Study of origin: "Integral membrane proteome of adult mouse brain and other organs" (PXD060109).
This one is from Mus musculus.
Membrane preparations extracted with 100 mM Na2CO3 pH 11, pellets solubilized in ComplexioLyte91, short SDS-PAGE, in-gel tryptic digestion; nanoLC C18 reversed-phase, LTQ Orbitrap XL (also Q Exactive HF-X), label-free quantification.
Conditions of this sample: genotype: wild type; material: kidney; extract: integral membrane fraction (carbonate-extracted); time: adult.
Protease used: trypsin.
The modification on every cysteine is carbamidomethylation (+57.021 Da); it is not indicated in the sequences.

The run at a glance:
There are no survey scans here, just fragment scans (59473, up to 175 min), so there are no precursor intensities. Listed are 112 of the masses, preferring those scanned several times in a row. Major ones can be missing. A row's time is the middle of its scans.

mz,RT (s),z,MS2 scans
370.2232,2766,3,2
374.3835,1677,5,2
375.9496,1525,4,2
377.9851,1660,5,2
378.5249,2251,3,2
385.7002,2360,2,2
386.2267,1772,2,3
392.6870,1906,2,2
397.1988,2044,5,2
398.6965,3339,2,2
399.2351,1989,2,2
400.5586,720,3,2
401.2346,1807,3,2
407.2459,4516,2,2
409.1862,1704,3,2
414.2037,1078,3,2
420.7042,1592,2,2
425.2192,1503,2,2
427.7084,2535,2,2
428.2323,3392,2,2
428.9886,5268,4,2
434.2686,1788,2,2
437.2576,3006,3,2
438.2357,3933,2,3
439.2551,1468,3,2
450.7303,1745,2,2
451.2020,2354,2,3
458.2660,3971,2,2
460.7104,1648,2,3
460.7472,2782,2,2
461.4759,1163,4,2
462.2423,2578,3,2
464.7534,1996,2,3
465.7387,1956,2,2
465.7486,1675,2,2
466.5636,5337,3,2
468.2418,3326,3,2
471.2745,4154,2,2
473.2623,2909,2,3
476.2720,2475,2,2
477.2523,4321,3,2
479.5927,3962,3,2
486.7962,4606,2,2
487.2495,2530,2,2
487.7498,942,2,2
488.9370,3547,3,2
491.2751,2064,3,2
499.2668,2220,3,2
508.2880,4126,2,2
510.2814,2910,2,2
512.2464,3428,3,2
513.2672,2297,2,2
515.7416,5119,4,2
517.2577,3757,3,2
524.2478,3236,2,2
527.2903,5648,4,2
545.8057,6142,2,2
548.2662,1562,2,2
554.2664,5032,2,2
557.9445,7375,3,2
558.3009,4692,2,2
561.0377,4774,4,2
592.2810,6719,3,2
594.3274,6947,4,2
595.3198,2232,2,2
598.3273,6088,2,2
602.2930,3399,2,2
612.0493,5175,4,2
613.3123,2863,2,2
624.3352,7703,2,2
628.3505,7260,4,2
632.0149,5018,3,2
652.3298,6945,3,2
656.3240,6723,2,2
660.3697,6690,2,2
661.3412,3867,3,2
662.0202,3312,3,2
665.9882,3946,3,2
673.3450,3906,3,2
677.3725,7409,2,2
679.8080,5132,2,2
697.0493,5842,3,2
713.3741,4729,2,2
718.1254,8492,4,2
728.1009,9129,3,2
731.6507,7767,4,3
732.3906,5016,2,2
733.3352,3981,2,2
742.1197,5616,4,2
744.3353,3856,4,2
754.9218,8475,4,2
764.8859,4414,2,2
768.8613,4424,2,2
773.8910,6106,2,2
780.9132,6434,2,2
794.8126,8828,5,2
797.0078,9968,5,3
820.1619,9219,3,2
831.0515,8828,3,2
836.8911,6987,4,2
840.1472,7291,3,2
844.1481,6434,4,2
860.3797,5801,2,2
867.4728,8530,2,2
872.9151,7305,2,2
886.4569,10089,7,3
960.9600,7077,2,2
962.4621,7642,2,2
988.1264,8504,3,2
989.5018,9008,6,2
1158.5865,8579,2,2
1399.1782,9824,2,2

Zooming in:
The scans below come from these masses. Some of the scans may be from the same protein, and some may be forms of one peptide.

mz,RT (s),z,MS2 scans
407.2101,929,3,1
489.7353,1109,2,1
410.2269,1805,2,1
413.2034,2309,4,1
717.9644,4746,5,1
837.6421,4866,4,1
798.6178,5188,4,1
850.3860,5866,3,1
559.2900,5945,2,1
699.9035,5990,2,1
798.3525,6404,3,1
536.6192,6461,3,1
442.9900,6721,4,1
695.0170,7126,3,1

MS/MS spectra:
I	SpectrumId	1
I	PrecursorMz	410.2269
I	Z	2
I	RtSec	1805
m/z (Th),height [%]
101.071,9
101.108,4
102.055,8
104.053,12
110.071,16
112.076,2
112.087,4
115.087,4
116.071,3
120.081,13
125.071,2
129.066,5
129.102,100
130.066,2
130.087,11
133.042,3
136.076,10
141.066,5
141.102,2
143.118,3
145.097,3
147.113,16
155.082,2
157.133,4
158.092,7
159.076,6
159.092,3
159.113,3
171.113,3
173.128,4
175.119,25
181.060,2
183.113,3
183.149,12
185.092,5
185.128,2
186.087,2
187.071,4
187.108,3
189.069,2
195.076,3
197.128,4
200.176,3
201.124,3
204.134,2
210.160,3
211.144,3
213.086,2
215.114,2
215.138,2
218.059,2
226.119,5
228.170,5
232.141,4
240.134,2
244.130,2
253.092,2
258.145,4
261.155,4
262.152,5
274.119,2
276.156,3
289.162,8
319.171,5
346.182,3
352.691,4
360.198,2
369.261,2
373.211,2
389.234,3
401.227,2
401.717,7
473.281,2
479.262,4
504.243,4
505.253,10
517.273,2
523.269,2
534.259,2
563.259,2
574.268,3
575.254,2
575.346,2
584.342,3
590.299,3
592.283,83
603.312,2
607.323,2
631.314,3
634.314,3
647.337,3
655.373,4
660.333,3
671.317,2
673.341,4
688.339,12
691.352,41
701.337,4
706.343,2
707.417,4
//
Fragment ions: [(175.119, "y1 +R"), (232.141, "y2 +G"), (319.171, "y3 +S"), (505.253, "y4 +W"), (592.283, "y5 +S"), (691.352, "y6 +V"), (346.182, "y6++"), (228.170, "b2 +KV"), (158.092, "y1-NH3"), (215.114, "y2-NH3"), (574.268, "y5-H2O"), (575.254, "y5-NH3"), (673.341, "y6-H2O"), (210.160, "b2-H2O"), (211.144, "b2-NH3"), (101.108, "a1"), (200.176, "a2"), (401.717, "parent-NH3++"), (112.087, "imm. R-NH3"), (159.092, "imm. W")]
Proposed peptides:
1. KVSWSGR, probability 99%

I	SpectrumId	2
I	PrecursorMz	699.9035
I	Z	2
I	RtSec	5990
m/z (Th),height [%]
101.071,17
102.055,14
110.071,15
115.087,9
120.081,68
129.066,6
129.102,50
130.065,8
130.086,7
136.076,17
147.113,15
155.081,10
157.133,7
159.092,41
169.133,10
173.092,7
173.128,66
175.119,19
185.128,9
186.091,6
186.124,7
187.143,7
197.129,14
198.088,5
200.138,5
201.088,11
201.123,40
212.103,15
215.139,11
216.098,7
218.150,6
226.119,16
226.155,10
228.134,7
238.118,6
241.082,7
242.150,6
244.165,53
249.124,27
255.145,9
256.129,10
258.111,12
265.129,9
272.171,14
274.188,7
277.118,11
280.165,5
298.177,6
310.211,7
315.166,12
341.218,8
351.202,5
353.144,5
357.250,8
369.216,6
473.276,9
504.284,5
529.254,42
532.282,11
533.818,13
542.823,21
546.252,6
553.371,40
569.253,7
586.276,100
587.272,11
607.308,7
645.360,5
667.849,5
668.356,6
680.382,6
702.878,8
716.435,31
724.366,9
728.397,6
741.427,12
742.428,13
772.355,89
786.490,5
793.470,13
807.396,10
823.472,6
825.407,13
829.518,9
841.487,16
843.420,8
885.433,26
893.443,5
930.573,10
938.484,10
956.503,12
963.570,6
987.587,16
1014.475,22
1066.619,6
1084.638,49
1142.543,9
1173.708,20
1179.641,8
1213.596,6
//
Fragment ions: [(147.113, "y1 +K"), (244.165, "y2 +P"), (357.250, "y3 +L"), (553.371, "y5 +PV"), (716.435, "y6 +Y"), (829.518, "y7 +I"), (930.573, "y8 +T"), (987.587, "y9 +G"), (1084.638, "y10 +P"), (542.823, "y10++"), (201.123, "b2 +SL"), (315.166, "b3 +N"), (129.102, "y1-H2O"), (130.086, "y1-NH3"), (226.155, "y2-H2O"), (533.818, "y10-H2O++"), (173.128, "a2"), (238.118, "int(PGT-H2O)"), (256.129, "int(PGT)"), (310.211, "int(PVL)"), (473.276, "int(IYPV)"), (136.076, "imm. Y")]
Proposed peptides:
1. SLNPGTIYPVLPK, probability 99%

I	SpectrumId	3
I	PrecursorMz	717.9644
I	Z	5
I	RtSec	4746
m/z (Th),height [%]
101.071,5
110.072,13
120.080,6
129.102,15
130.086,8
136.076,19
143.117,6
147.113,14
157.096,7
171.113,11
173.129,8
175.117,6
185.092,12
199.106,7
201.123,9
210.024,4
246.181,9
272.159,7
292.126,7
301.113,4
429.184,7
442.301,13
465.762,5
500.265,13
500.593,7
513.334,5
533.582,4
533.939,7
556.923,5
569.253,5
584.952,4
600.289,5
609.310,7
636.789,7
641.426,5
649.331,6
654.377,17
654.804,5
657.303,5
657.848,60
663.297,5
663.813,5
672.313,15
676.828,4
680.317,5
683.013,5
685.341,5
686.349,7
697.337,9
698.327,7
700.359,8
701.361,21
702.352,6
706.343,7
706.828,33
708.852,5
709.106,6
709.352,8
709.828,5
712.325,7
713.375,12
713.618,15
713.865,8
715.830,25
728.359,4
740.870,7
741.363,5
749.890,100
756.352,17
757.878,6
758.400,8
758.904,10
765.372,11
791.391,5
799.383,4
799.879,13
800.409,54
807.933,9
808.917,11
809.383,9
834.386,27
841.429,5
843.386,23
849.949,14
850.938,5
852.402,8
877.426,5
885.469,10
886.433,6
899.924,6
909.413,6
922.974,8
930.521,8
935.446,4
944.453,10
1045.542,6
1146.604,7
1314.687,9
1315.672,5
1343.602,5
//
Fragment ions: [(147.113, "y1 +K"), (246.181, "y2 +V"), (173.129, "y3++ +V"), (442.301, "y4 +P"), (513.334, "y5 +A"), (641.426, "y6 +K"), (930.521, "y9 +SSD"), (465.762, "y9++"), (1045.542, "y10 +D"), (1146.604, "y11 +T"), (609.310, "y12++ +A"), (1314.687, "y13 +P"), (657.848, "y13++"), (701.361, "y14++ +S"), (749.890, "y15++ +P"), (500.265, "y15+++"), (800.409, "y16++ +T"), (533.939, "y16+++"), (849.949, "y17++ +V"), (885.469, "y18++ +A"), (292.126, "b2 +YQ"), (429.184, "b3 +H"), (657.303, "b5 +LD"), (886.433, "b7 +KT"), (636.789, "b11++"), (1343.602, "b12 +A"), (672.313, "b12++"), (715.830, "b13++ +S"), (765.372, "b14++ +V"), (852.402, "b16++ +SS"), (944.453, "b18++ +LA"), (129.102, "y1-H2O"), (130.086, "y1-NH3"), (649.331, "y13-NH3++"), (841.429, "y17-NH3++"), (663.297, "b12-H2O++"), (663.813, "b12-NH3++"), (706.828, "b13-H2O++"), (756.352, "b14-H2O++"), (799.879, "b15-H2O++"), (843.386, "b16-H2O++"), (899.924, "b17-H2O++"), (935.446, "b18-H2O++"), (143.117, "int(AV-CO)"), (157.096, "int(PS-CO)"), (171.113, "int(AV)"), (185.092, "int(PS)"), (199.106, "int(TP)"), (201.123, "int(SL)"), (272.159, "int(SLA)"), (569.253, "int(PSPATD)"), (101.071, "imm. Q"), (110.072, "imm. H"), (136.076, "imm. Y")]
Proposed peptides:
1. YQHLDKTEEGAASVSSLAVTPSPATDSSDKAPVVK, probability 99%

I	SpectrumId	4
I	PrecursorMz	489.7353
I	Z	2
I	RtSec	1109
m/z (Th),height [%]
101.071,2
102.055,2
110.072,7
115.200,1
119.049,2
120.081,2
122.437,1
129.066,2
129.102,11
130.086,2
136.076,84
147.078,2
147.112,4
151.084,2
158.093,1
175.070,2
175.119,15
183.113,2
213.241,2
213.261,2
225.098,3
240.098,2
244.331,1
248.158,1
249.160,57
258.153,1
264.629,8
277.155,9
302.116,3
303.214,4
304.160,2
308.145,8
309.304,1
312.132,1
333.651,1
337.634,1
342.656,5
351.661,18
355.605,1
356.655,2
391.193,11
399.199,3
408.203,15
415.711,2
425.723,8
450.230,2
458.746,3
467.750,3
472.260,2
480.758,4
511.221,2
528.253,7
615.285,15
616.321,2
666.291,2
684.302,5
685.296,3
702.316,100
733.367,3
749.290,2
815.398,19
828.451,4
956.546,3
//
Fragment ions: [(175.119, "y1 +R"), (304.160, "y2 +E"), (391.193, "y3 +S"), (528.253, "y4 +H"), (264.629, "y4++"), (615.285, "y5 +S"), (308.145, "y5++"), (702.316, "y6 +S"), (351.661, "y6++"), (815.398, "y7 +L"), (408.203, "y7++"), (277.155, "b2 +YL"), (158.093, "y1-NH3"), (511.221, "y4-NH3"), (684.302, "y6-H2O"), (342.656, "y6-H2O++"), (399.199, "y7-H2O++"), (249.160, "a2"), (147.078, "int(SS-CO)"), (175.070, "int(SS)"), (225.098, "int(SH)"), (312.132, "int(SSH)"), (102.055, "imm. E"), (110.072, "imm. H"), (136.076, "imm. Y")]
Proposed peptides:
1. YLSSHSER, probability 99%

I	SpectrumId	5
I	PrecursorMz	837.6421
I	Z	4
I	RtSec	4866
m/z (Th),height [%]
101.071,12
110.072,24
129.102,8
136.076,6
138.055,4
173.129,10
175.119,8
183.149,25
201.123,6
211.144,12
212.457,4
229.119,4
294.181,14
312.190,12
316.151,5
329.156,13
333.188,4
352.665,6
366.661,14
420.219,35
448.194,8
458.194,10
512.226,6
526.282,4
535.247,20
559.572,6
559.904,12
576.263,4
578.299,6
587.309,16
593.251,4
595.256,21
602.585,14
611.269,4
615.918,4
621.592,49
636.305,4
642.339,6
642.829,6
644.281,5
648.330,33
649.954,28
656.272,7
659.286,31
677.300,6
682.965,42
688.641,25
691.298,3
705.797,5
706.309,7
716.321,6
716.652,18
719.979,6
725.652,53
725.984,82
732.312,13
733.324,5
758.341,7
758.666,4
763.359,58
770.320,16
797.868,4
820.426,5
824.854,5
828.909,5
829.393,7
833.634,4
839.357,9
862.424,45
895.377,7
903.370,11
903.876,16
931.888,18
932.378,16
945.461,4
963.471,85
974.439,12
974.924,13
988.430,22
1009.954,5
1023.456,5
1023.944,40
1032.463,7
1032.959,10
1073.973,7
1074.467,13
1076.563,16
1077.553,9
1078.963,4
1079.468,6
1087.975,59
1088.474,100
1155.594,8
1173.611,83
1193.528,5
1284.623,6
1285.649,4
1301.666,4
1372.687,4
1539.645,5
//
Fragment ions: [(175.119, "y1 +R"), (333.188, "y3 +SA"), (420.219, "y4 +S"), (535.247, "y5 +D"), (648.330, "y6 +L"), (763.359, "y7 +D"), (862.424, "y8 +V"), (963.471, "y9 +T"), (1076.563, "y10 +L"), (1173.611, "y11 +P"), (587.309, "y11++"), (1301.666, "y12 +Q"), (329.156, "b3 +RGD"), (458.194, "b4 +E"), (595.256, "b5 +H"), (732.312, "b6 +H"), (366.661, "b6++"), (895.377, "b7 +Y"), (448.194, "b7++"), (512.226, "b8++ +Q"), (656.272, "b10++ +CQ"), (705.797, "b11++ +V"), (1539.645, "b12 +E"), (770.320, "b12++"), (559.572, "b13+++ +H"), (903.370, "b14++ +E"), (602.585, "b14+++"), (931.888, "b15++ +G"), (621.592, "b15+++"), (988.430, "b16++ +L"), (659.286, "b16+++"), (1023.944, "b17++ +A"), (682.965, "b17+++"), (1087.975, "b18++ +Q"), (725.652, "b18+++"), (316.151, "y6-NH3++"), (945.461, "y9-H2O"), (1155.594, "y11-H2O"), (578.299, "y11-H2O++"), (642.339, "y12-H2O++"), (642.829, "y12-NH3++"), (1078.963, "b18-H2O++"), (1079.468, "b18-NH3++"), (173.129, "int(TV-CO)"), (183.149, "int(PL-CO)"), (201.123, "int(TV)"), (211.144, "int(PL)"), (229.119, "int(VE)"), (294.181, "int(PLT-H2O)"), (312.190, "int(PLT)"), (101.071, "imm. Q"), (110.072, "imm. H"), (136.076, "imm. Y"), (725.984, "b18+++ 13C"), (903.876, "b14++ 13C"), (1088.474, "b18++ 13C")]
Proposed peptides:
1. RGDEHHYQCQVEHEGLAQPLTVDLDSSAR, probability 99%

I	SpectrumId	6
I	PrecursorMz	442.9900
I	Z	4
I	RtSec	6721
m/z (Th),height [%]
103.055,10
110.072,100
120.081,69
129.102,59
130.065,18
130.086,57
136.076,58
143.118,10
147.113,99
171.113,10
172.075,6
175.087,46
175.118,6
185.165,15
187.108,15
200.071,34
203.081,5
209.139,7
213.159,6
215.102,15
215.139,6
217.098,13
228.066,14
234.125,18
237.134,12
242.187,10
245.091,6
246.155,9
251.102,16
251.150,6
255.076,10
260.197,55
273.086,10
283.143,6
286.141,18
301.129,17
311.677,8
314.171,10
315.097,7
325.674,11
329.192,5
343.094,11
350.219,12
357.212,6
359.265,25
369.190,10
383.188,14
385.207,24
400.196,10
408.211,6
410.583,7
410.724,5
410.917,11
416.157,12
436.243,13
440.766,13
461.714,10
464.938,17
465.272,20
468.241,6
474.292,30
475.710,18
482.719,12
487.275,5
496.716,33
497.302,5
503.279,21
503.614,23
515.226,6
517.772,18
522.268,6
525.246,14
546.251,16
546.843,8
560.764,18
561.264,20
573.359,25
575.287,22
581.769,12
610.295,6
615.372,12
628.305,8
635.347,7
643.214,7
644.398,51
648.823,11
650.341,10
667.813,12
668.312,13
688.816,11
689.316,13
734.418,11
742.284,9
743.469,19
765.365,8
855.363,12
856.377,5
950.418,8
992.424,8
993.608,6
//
Fragment ions: [(147.113, "y1 +K"), (260.197, "y2 +I"), (359.265, "y3 +V"), (474.292, "y4 +D"), (573.359, "y5 +V"), (644.398, "y6 +A"), (743.469, "y7 +V"), (440.766, "y8++ +H"), (993.608, "y9 +L"), (546.843, "y10++ +V"), (615.372, "y11++ +H"), (410.583, "y11+++"), (464.938, "y12+++ +Y"), (503.279, "y13+++ +D"), (129.102, "y1-H2O"), (130.086, "y1-NH3"), (242.187, "y2-H2O"), (245.091, "b2-NH3"), (234.125, "a2"), (143.118, "int(VA-CO)"), (171.113, "int(VA)"), (185.165, "int(VL-CO)"), (187.108, "int(VD-CO)"), (209.139, "int(HV-CO)"), (213.159, "int(VL)"), (215.102, "int(VD)"), (237.134, "int(HV)"), (251.150, "int(LH)"), (286.141, "int(AVD)"), (301.129, "int(YH)"), (314.171, "int(VDV)"), (350.219, "int(HVL)"), (385.207, "int(VAVD)"), (400.196, "int(YHV)"), (416.157, "int(DYH)"), (487.275, "int(HVLH)"), (515.226, "int(DYHV)"), (110.072, "imm. H"), (120.081, "imm. F"), (136.076, "imm. Y"), (410.917, "y11+++ 13C"), (465.272, "y12+++ 13C"), (503.614, "y13+++ 13C")]
Proposed peptides:
1. NFDYHVLHVAVDVIK, probability 99%

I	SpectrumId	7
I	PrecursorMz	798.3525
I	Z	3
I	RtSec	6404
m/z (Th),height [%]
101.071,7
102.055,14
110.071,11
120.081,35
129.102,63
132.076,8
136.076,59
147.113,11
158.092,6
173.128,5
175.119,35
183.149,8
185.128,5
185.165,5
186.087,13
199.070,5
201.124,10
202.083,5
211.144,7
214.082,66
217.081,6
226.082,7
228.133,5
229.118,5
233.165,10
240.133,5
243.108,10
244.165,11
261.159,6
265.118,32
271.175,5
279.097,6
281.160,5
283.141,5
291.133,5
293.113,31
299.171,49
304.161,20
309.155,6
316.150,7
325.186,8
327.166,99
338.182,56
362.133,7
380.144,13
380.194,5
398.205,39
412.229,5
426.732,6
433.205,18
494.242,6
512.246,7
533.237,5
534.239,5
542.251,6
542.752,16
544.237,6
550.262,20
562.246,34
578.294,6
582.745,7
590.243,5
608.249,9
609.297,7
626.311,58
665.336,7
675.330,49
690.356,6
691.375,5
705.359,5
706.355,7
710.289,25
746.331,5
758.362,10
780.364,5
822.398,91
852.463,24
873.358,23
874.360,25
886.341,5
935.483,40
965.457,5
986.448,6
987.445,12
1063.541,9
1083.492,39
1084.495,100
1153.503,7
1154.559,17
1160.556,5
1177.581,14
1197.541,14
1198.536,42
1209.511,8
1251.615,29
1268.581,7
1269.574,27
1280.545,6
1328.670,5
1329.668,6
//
Fragment ions: [(175.119, "y1 +R"), (304.161, "y2 +E"), (433.205, "y3 +E"), (562.246, "y4 +E"), (675.330, "y5 +L"), (822.398, "y6 +F"), (935.483, "y7 +L"), (1063.541, "y8 +Q"), (1177.581, "y9 +N"), (293.113, "b2 +YE"), (380.144, "b3 +S"), (886.341, "b7"), (158.092, "y1-NH3"), (544.237, "y4-H2O"), (1160.556, "y9-NH3"), (362.133, "b3-H2O"), (590.243, "b5-H2O"), (265.118, "a2"), (316.150, "int(SLD)"), (101.071, "imm. Q"), (102.055, "imm. E"), (120.081, "imm. F"), (136.076, "imm. Y")]
Proposed peptides:
1. YESLDYDNSENQLFLEEER, probability 99%
Further peaks fit a co-eluting peptide: AGGLATTGDKDILDIVPTEIHQK, 3+, precursor 798.10. Ions: y1 147.113, b3 186.087, b4 299.171, y3 412.229, b14 1328.670

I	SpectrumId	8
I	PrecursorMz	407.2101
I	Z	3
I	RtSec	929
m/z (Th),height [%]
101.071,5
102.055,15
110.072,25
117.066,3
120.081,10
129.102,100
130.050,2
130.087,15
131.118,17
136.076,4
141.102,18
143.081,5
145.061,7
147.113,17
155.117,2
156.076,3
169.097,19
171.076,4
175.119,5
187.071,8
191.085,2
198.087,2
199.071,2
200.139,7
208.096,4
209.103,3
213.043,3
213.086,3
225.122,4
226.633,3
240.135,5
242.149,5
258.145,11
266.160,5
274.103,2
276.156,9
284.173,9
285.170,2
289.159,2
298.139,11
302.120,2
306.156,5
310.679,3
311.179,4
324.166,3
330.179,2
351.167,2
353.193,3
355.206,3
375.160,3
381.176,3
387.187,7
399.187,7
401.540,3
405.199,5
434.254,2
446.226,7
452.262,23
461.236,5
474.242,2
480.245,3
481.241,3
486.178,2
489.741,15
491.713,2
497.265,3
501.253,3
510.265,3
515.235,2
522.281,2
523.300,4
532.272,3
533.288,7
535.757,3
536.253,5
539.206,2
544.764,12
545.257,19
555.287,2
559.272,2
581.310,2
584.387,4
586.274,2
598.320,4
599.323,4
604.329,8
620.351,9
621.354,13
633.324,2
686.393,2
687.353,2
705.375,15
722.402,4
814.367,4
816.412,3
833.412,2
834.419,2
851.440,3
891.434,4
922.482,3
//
Fragment ions: [(147.113, "y1 +K"), (276.156, "y2 +E"), (405.199, "y3 +E"), (533.288, "y4 +K"), (604.329, "y5 +A"), (705.375, "y6 +T"), (353.193, "y6++"), (834.419, "y7 +E"), (891.434, "y8 +G"), (446.226, "y8++"), (489.741, "y9++ +S"), (242.149, "b2 +LQ"), (129.102, "y1-H2O"), (130.087, "y1-NH3"), (258.145, "y2-H2O"), (387.187, "y3-H2O"), (816.412, "y7-H2O"), (544.764, "y10-H2O++"), (545.257, "y10-NH3++"), (225.122, "b2-NH3"), (401.540, "parent-NH3+++"), (274.103, "int(SGE)"), (101.071, "imm. Q"), (102.055, "imm. E")]
Proposed peptides:
1. LQSGETAKEEK, probability 99%
Further peaks fit a co-eluting peptide: AKPAETPAPAHK, 3+, precursor 406.56. Ions: b2 200.139, y2 284.173, y3 355.206, y4 452.262, y5 523.300, b6 598.320, y6 620.351

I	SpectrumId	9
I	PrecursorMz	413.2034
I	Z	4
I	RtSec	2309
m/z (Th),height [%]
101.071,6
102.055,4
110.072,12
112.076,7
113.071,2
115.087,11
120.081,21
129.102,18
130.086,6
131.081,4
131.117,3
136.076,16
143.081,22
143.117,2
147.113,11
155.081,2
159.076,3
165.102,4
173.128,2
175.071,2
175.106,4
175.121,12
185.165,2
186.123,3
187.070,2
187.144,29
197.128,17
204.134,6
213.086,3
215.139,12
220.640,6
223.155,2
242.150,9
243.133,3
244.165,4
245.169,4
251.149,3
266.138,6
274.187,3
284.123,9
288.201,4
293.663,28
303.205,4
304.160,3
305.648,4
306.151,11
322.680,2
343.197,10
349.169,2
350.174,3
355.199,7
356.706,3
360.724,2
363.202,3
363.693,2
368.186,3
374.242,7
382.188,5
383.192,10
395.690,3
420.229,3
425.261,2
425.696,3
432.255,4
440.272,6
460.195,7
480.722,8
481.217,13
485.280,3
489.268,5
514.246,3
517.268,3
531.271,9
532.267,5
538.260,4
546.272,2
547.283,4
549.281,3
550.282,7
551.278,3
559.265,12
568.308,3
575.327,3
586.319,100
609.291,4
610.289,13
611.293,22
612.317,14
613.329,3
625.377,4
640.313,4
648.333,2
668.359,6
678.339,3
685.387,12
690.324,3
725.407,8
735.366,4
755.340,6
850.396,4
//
Fragment ions: [(175.121, "y1 +R"), (304.160, "y2 +E"), (432.255, "y3 +K"), (547.283, "y4 +D"), (648.333, "y5 +T"), (735.366, "y6 +S"), (368.186, "y6++"), (850.396, "y7 +D"), (425.696, "y7++"), (546.272, "y9++ +LQ"), (460.195, "b4"), (559.265, "b5 +V"), (480.722, "y8-H2O++"), (481.217, "y8-NH3++"), (531.271, "a5"), (101.071, "imm. Q"), (102.055, "imm. E")]
Proposed peptides:
1. MRN[+0.9840]GVLQDSTDKER, probability 85%
2. something else, probability 15%

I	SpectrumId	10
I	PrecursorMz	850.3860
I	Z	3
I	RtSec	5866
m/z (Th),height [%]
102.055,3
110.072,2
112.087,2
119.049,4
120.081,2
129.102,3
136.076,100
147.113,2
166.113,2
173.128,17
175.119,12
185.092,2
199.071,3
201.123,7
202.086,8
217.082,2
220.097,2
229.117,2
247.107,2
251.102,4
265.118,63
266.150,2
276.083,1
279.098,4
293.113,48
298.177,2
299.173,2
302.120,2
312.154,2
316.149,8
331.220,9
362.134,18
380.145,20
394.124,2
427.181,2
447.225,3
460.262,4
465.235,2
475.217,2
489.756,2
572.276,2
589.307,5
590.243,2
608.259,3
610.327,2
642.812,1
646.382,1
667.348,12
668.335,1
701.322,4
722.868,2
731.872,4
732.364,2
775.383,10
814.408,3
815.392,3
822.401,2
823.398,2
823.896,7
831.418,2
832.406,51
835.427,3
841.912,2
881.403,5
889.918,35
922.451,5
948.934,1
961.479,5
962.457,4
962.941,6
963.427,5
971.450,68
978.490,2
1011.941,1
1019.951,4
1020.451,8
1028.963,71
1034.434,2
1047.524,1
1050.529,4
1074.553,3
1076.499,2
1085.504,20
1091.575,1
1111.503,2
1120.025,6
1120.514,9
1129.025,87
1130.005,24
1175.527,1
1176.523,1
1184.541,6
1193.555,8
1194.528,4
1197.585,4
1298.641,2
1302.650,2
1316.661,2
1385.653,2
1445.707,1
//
Relative to scan 7, the neutral mass is about 156.10 Da heavier. The peaks in common include that scan's b2, b3 and y1. Moved by the same mass: that scan's y2 to 460.262 (y3 here), y3 to 589.307 (y4 here), y6 to 978.490 (y7 here), y7 to 1091.575 (y8 here).
Fragment ions: [(175.119, "y1 +R"), (331.220, "y2 +R"), (166.113, "y2++"), (460.262, "y3 +E"), (589.307, "y4 +E"), (978.490, "y7 +FLE"), (489.756, "y7++"), (1091.575, "y8 +L"), (610.327, "y9++ +Q"), (667.348, "y10++ +N"), (731.872, "y11++ +E"), (775.383, "y12++ +S"), (832.406, "y13++ +N"), (889.918, "y14++ +D"), (971.450, "y15++ +Y"), (1028.963, "y16++ +D"), (1085.504, "y17++ +L"), (1129.025, "y18++ +S"), (1193.555, "y19++ +E"), (293.113, "b2 +YE"), (380.145, "b3 +S"), (608.259, "b5 +LD"), (572.276, "y4-NH3"), (701.322, "y5-NH3"), (814.408, "y6-NH3"), (961.479, "y7-NH3"), (1074.553, "y8-NH3"), (1316.661, "y10-NH3"), (1445.707, "y11-NH3"), (722.868, "y11-H2O++"), (823.398, "y13-H2O++"), (823.896, "y13-NH3++"), (881.403, "y14-NH3++"), (962.457, "y15-H2O++"), (962.941, "y15-NH3++"), (1019.951, "y16-H2O++"), (1020.451, "y16-NH3++"), (1076.499, "y17-H2O++"), (1120.025, "y18-H2O++"), (1120.514, "y18-NH3++"), (1184.541, "y19-H2O++"), (362.134, "b3-H2O"), (475.217, "b4-H2O"), (590.243, "b5-H2O"), (265.118, "a2"), (173.128, "int(SL-CO)"), (199.071, "int(ES-H2O)"), (201.123, "int(SL)"), (217.082, "int(ES)"), (229.117, "int(LD)"), (251.102, "int(DY-CO)"), (279.098, "int(DY)"), (316.149, "int(SLD)"), (394.124, "int(DYD)"), (102.055, "imm. E"), (112.087, "imm. R-NH3"), (120.081, "imm. F"), (136.076, "imm. Y")]
Proposed peptides:
1. YESLDYDNSENQLFLEEERR, probability 99%

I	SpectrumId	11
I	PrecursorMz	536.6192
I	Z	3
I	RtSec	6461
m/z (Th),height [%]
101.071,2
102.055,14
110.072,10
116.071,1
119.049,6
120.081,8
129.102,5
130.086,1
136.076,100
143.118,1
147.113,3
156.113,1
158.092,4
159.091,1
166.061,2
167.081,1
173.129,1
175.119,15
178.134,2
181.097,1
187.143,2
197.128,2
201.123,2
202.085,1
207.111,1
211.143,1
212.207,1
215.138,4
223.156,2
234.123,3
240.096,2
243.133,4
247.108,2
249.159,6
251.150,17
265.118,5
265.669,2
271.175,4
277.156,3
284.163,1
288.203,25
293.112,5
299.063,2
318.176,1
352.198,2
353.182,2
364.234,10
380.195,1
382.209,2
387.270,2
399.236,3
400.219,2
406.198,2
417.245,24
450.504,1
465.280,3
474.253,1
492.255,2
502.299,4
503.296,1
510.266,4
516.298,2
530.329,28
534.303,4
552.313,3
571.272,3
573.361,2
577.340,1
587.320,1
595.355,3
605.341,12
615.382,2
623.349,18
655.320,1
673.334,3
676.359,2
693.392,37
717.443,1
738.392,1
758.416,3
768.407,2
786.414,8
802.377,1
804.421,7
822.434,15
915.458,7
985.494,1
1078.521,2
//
Fragment ions: [(175.119, "y1 +R"), (288.203, "y2 +L"), (417.245, "y3 +E"), (530.329, "y4 +L"), (265.669, "y4++"), (693.392, "y5 +Y"), (822.434, "y6 +E"), (985.494, "y7 +Y"), (251.150, "b2 +LH"), (364.234, "b3 +L"), (465.280, "b4 +T"), (552.313, "b5 +S"), (623.349, "b6 +A"), (786.414, "b7 +Y"), (915.458, "b8 +E"), (1078.521, "b9 +Y"), (158.092, "y1-NH3"), (271.175, "y2-NH3"), (399.236, "y3-H2O"), (400.219, "y3-NH3"), (804.421, "y6-H2O"), (534.303, "b5-H2O"), (605.341, "b6-H2O"), (768.407, "b7-H2O"), (223.156, "a2"), (595.355, "a6"), (758.416, "a7"), (187.143, "int(LT-CO)"), (197.128, "int(LT-H2O)"), (215.138, "int(LT)"), (243.133, "int(LE)"), (249.159, "int(YL-CO)"), (265.118, "int(YE-CO)"), (277.156, "int(YL)"), (293.112, "int(YE)"), (352.198, "int(HLT)"), (406.198, "int(EYL)"), (102.055, "imm. E"), (110.072, "imm. H"), (136.076, "imm. Y")]
Proposed peptides:
1. LHLTSAYEYLELR, probability 99%

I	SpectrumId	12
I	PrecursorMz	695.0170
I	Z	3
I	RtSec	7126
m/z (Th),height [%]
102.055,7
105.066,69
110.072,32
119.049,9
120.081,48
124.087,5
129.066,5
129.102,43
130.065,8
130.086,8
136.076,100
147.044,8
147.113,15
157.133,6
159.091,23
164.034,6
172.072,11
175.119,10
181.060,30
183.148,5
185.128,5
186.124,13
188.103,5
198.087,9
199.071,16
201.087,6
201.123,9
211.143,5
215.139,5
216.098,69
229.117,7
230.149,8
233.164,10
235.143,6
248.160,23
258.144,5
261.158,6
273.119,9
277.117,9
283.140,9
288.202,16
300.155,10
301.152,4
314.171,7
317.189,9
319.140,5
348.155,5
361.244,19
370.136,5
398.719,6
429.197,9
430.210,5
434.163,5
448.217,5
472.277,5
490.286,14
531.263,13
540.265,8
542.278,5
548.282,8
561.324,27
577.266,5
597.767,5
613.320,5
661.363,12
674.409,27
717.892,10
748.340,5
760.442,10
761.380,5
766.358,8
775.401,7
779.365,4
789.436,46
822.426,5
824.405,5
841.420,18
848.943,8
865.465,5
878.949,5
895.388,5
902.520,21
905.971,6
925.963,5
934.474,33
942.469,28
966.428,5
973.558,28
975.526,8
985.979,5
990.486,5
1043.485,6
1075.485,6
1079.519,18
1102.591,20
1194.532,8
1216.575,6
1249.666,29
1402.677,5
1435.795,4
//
Fragment ions: [(147.113, "y1 +K"), (248.160, "y2 +T"), (361.244, "y3 +L"), (490.286, "y4 +E"), (561.324, "y5 +A"), (674.409, "y6 +L"), (789.436, "y7 +D"), (902.520, "y8 +L"), (973.558, "y9 +A"), (1102.591, "y10 +E"), (1249.666, "y11 +F"), (717.892, "y13++ +GK"), (848.943, "y15++ +FD"), (905.971, "y16++ +N"), (934.474, "y17++ +G"), (216.098, "b2 +SQ"), (273.119, "b3 +G"), (129.102, "y1-H2O"), (130.086, "y1-NH3"), (230.149, "y2-H2O"), (472.277, "y4-H2O"), (925.963, "y17-NH3++"), (198.087, "b2-H2O"), (199.071, "b2-NH3"), (370.136, "b4-NH3"), (188.103, "a2"), (300.155, "int(ALD)"), (301.152, "int(DGK)"), (314.171, "int(EAL)"), (319.140, "int(GNF)"), (348.155, "int(FEA)"), (429.197, "int(EALD)"), (448.217, "int(FDGK)"), (102.055, "imm. E"), (120.081, "imm. F")]
Proposed peptides:
1. SQGNFDGKFEALDLAELTK, probability 99%

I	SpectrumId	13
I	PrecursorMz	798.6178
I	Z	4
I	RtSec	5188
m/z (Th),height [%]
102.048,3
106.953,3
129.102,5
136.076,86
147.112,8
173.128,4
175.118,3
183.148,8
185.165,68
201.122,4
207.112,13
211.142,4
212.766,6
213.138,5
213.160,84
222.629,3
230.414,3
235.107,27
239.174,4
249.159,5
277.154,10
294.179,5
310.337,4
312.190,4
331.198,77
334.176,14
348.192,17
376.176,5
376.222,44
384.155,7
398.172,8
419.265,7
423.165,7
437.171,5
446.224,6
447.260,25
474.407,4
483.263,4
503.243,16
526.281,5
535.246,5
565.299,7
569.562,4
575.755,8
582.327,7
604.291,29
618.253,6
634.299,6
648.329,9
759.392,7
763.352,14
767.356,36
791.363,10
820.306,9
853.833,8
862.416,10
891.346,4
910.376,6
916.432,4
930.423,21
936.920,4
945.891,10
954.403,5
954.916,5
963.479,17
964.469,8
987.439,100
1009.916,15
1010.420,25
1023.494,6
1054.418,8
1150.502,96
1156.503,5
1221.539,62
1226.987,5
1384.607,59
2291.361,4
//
Compared with scan 5, the neutral mass is about 156.10 Da lighter. The peaks in common include that scan's y1, y5, y6, y7, y8 and y9. Shifted by that mass, divided by the ion's charge: scan 5's b15++ to 853.833 (b14++ here), b15+++ to 569.562 (b14+++ here), b16++ to 910.376 (b15++ here), b17++ to 945.891 (b16++ here), b18++ to 1009.916 (b17++ here).
Fragment ions: [(175.118, "y1 +R"), (535.246, "y5"), (648.329, "y6 +L"), (763.352, "y7 +D"), (862.416, "y8 +V"), (963.479, "y9 +T"), (853.833, "b14++"), (569.562, "b14+++"), (910.376, "b15++ +L"), (945.891, "b16++ +A"), (1009.916, "b17++ +Q"), (1156.503, "b20-H2O++"), (136.076, "imm. Y"), (1010.420, "b17++ 13C")]
Proposed peptides:
1. GDEHHYQCQVEHEGLAQPLTVDLDSSAR, probability 90%
Further peaks fit a co-eluting peptide: VLYAYGYYTGDPSK, 2+, precursor 798.88. Ions: y1 147.112, b2 213.160, y3 331.198, b3 376.222, y4 446.224, b4 447.260, y5 503.243, y6 604.291, y7 767.356, y8 930.423, y9 987.439, y10 1150.502, y11 1221.539, y12 1384.607

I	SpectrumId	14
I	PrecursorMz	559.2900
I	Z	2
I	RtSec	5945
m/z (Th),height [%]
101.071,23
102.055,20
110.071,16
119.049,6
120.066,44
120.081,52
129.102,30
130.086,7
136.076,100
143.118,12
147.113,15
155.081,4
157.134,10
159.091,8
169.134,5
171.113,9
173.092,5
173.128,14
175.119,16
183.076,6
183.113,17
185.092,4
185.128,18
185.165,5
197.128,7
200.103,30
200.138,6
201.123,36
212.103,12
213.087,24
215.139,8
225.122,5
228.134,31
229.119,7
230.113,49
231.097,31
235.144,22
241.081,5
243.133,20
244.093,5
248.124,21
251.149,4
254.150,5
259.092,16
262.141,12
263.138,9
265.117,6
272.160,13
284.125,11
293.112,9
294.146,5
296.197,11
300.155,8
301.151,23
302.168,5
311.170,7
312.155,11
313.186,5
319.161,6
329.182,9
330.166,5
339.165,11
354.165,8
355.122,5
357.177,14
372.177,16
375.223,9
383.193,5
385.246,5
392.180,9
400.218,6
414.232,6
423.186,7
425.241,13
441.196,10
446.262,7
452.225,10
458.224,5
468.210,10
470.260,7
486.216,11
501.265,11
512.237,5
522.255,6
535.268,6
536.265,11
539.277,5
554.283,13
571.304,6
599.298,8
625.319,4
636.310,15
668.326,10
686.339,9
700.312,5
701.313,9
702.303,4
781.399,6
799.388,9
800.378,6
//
Fragment ions: [(120.066, "y1 +T"), (248.124, "y2 +Q"), (319.161, "y3 +A"), (228.134, "b3 +GGL"), (357.177, "b4 +E"), (486.216, "b5 +E"), (599.298, "b6 +L"), (686.339, "b7 +S"), (102.055, "y1-H2O"), (230.113, "y2-H2O"), (231.097, "y2-NH3"), (301.151, "y3-H2O"), (414.232, "y4-H2O"), (501.265, "y5-H2O"), (339.165, "b4-H2O"), (468.210, "b5-H2O"), (668.326, "b7-H2O"), (200.138, "a3"), (329.182, "a4"), (458.224, "a5"), (254.150, "int(SLA-H2O)"), (272.160, "int(SLA)"), (300.155, "int(GLE)"), (312.155, "int(ELS-H2O)"), (313.186, "int(LAQ)"), (330.166, "int(ELS)"), (354.165, "int(LEE-H2O)"), (372.177, "int(LEE)"), (385.246, "int(LSLA)"), (400.218, "int(SLAQ)"), (101.071, "imm. Q")]
Proposed peptides:
1. GGLEELSLAQT, probability 99%

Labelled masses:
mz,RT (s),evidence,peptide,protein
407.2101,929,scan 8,LQSGETAKEEK,P33monox
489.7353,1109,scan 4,YLSSHSER,Slc5a6
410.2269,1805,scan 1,KVSWSGR,Clcn7
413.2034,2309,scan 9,MRN[+0.9840]GVLQDSTDKER,Slc5a6
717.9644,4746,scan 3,YQHLDKTEEGAASVSSLAVTPSPATDSSDKAPVVK,P33monox
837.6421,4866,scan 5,RGDEHHYQCQVEHEGLAQPLTVDLDSSAR,Fcgrt
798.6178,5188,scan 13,GDEHHYQCQVEHEGLAQPLTVDLDSSAR,Fcgrt
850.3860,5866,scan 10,YESLDYDNSENQLFLEEERR,Clcn7
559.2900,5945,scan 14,GGLEELSLAQT,Clcn7
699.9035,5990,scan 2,SLNPGTIYPVLPK,Slc5a6
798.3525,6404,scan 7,YESLDYDNSENQLFLEEER,Clcn7
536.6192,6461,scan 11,LHLTSAYEYLELR,Slc5a6
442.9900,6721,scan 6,NFDYHVLHVAVDVIK,Ptgs1
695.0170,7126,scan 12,SQGNFDGKFEALDLAELTK,Fundc2

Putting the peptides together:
- Scans 1, 7, 10 and 14: 4 peptides of H(+)/Cl(-) exchange transporter 7 (Clcn7, O70496). These scans cover residues 7-13, 92-111 and 793-803 of its 803 residues.
- Scans 2, 4, 9 and 11: 4 peptides of Sodium-dependent multivitamin transporter (Slc5a6, Q5U4D8). These scans cover residues 123-135, 280-287, 554-566 and 599-612 of its 634 residues.
- Scans 3 and 8: 2 peptides of Putative monooxygenase p33MONOX (P33monox, Q9DBN4). These scans cover residues 64-98 and 157-167 of its 303 residues.
- Scans 5 and 13: 2 peptides of IgG receptor FcRn large subunit p51 (Fcgrt, Q61559). These scans cover residues 267-295 of its 365 residues.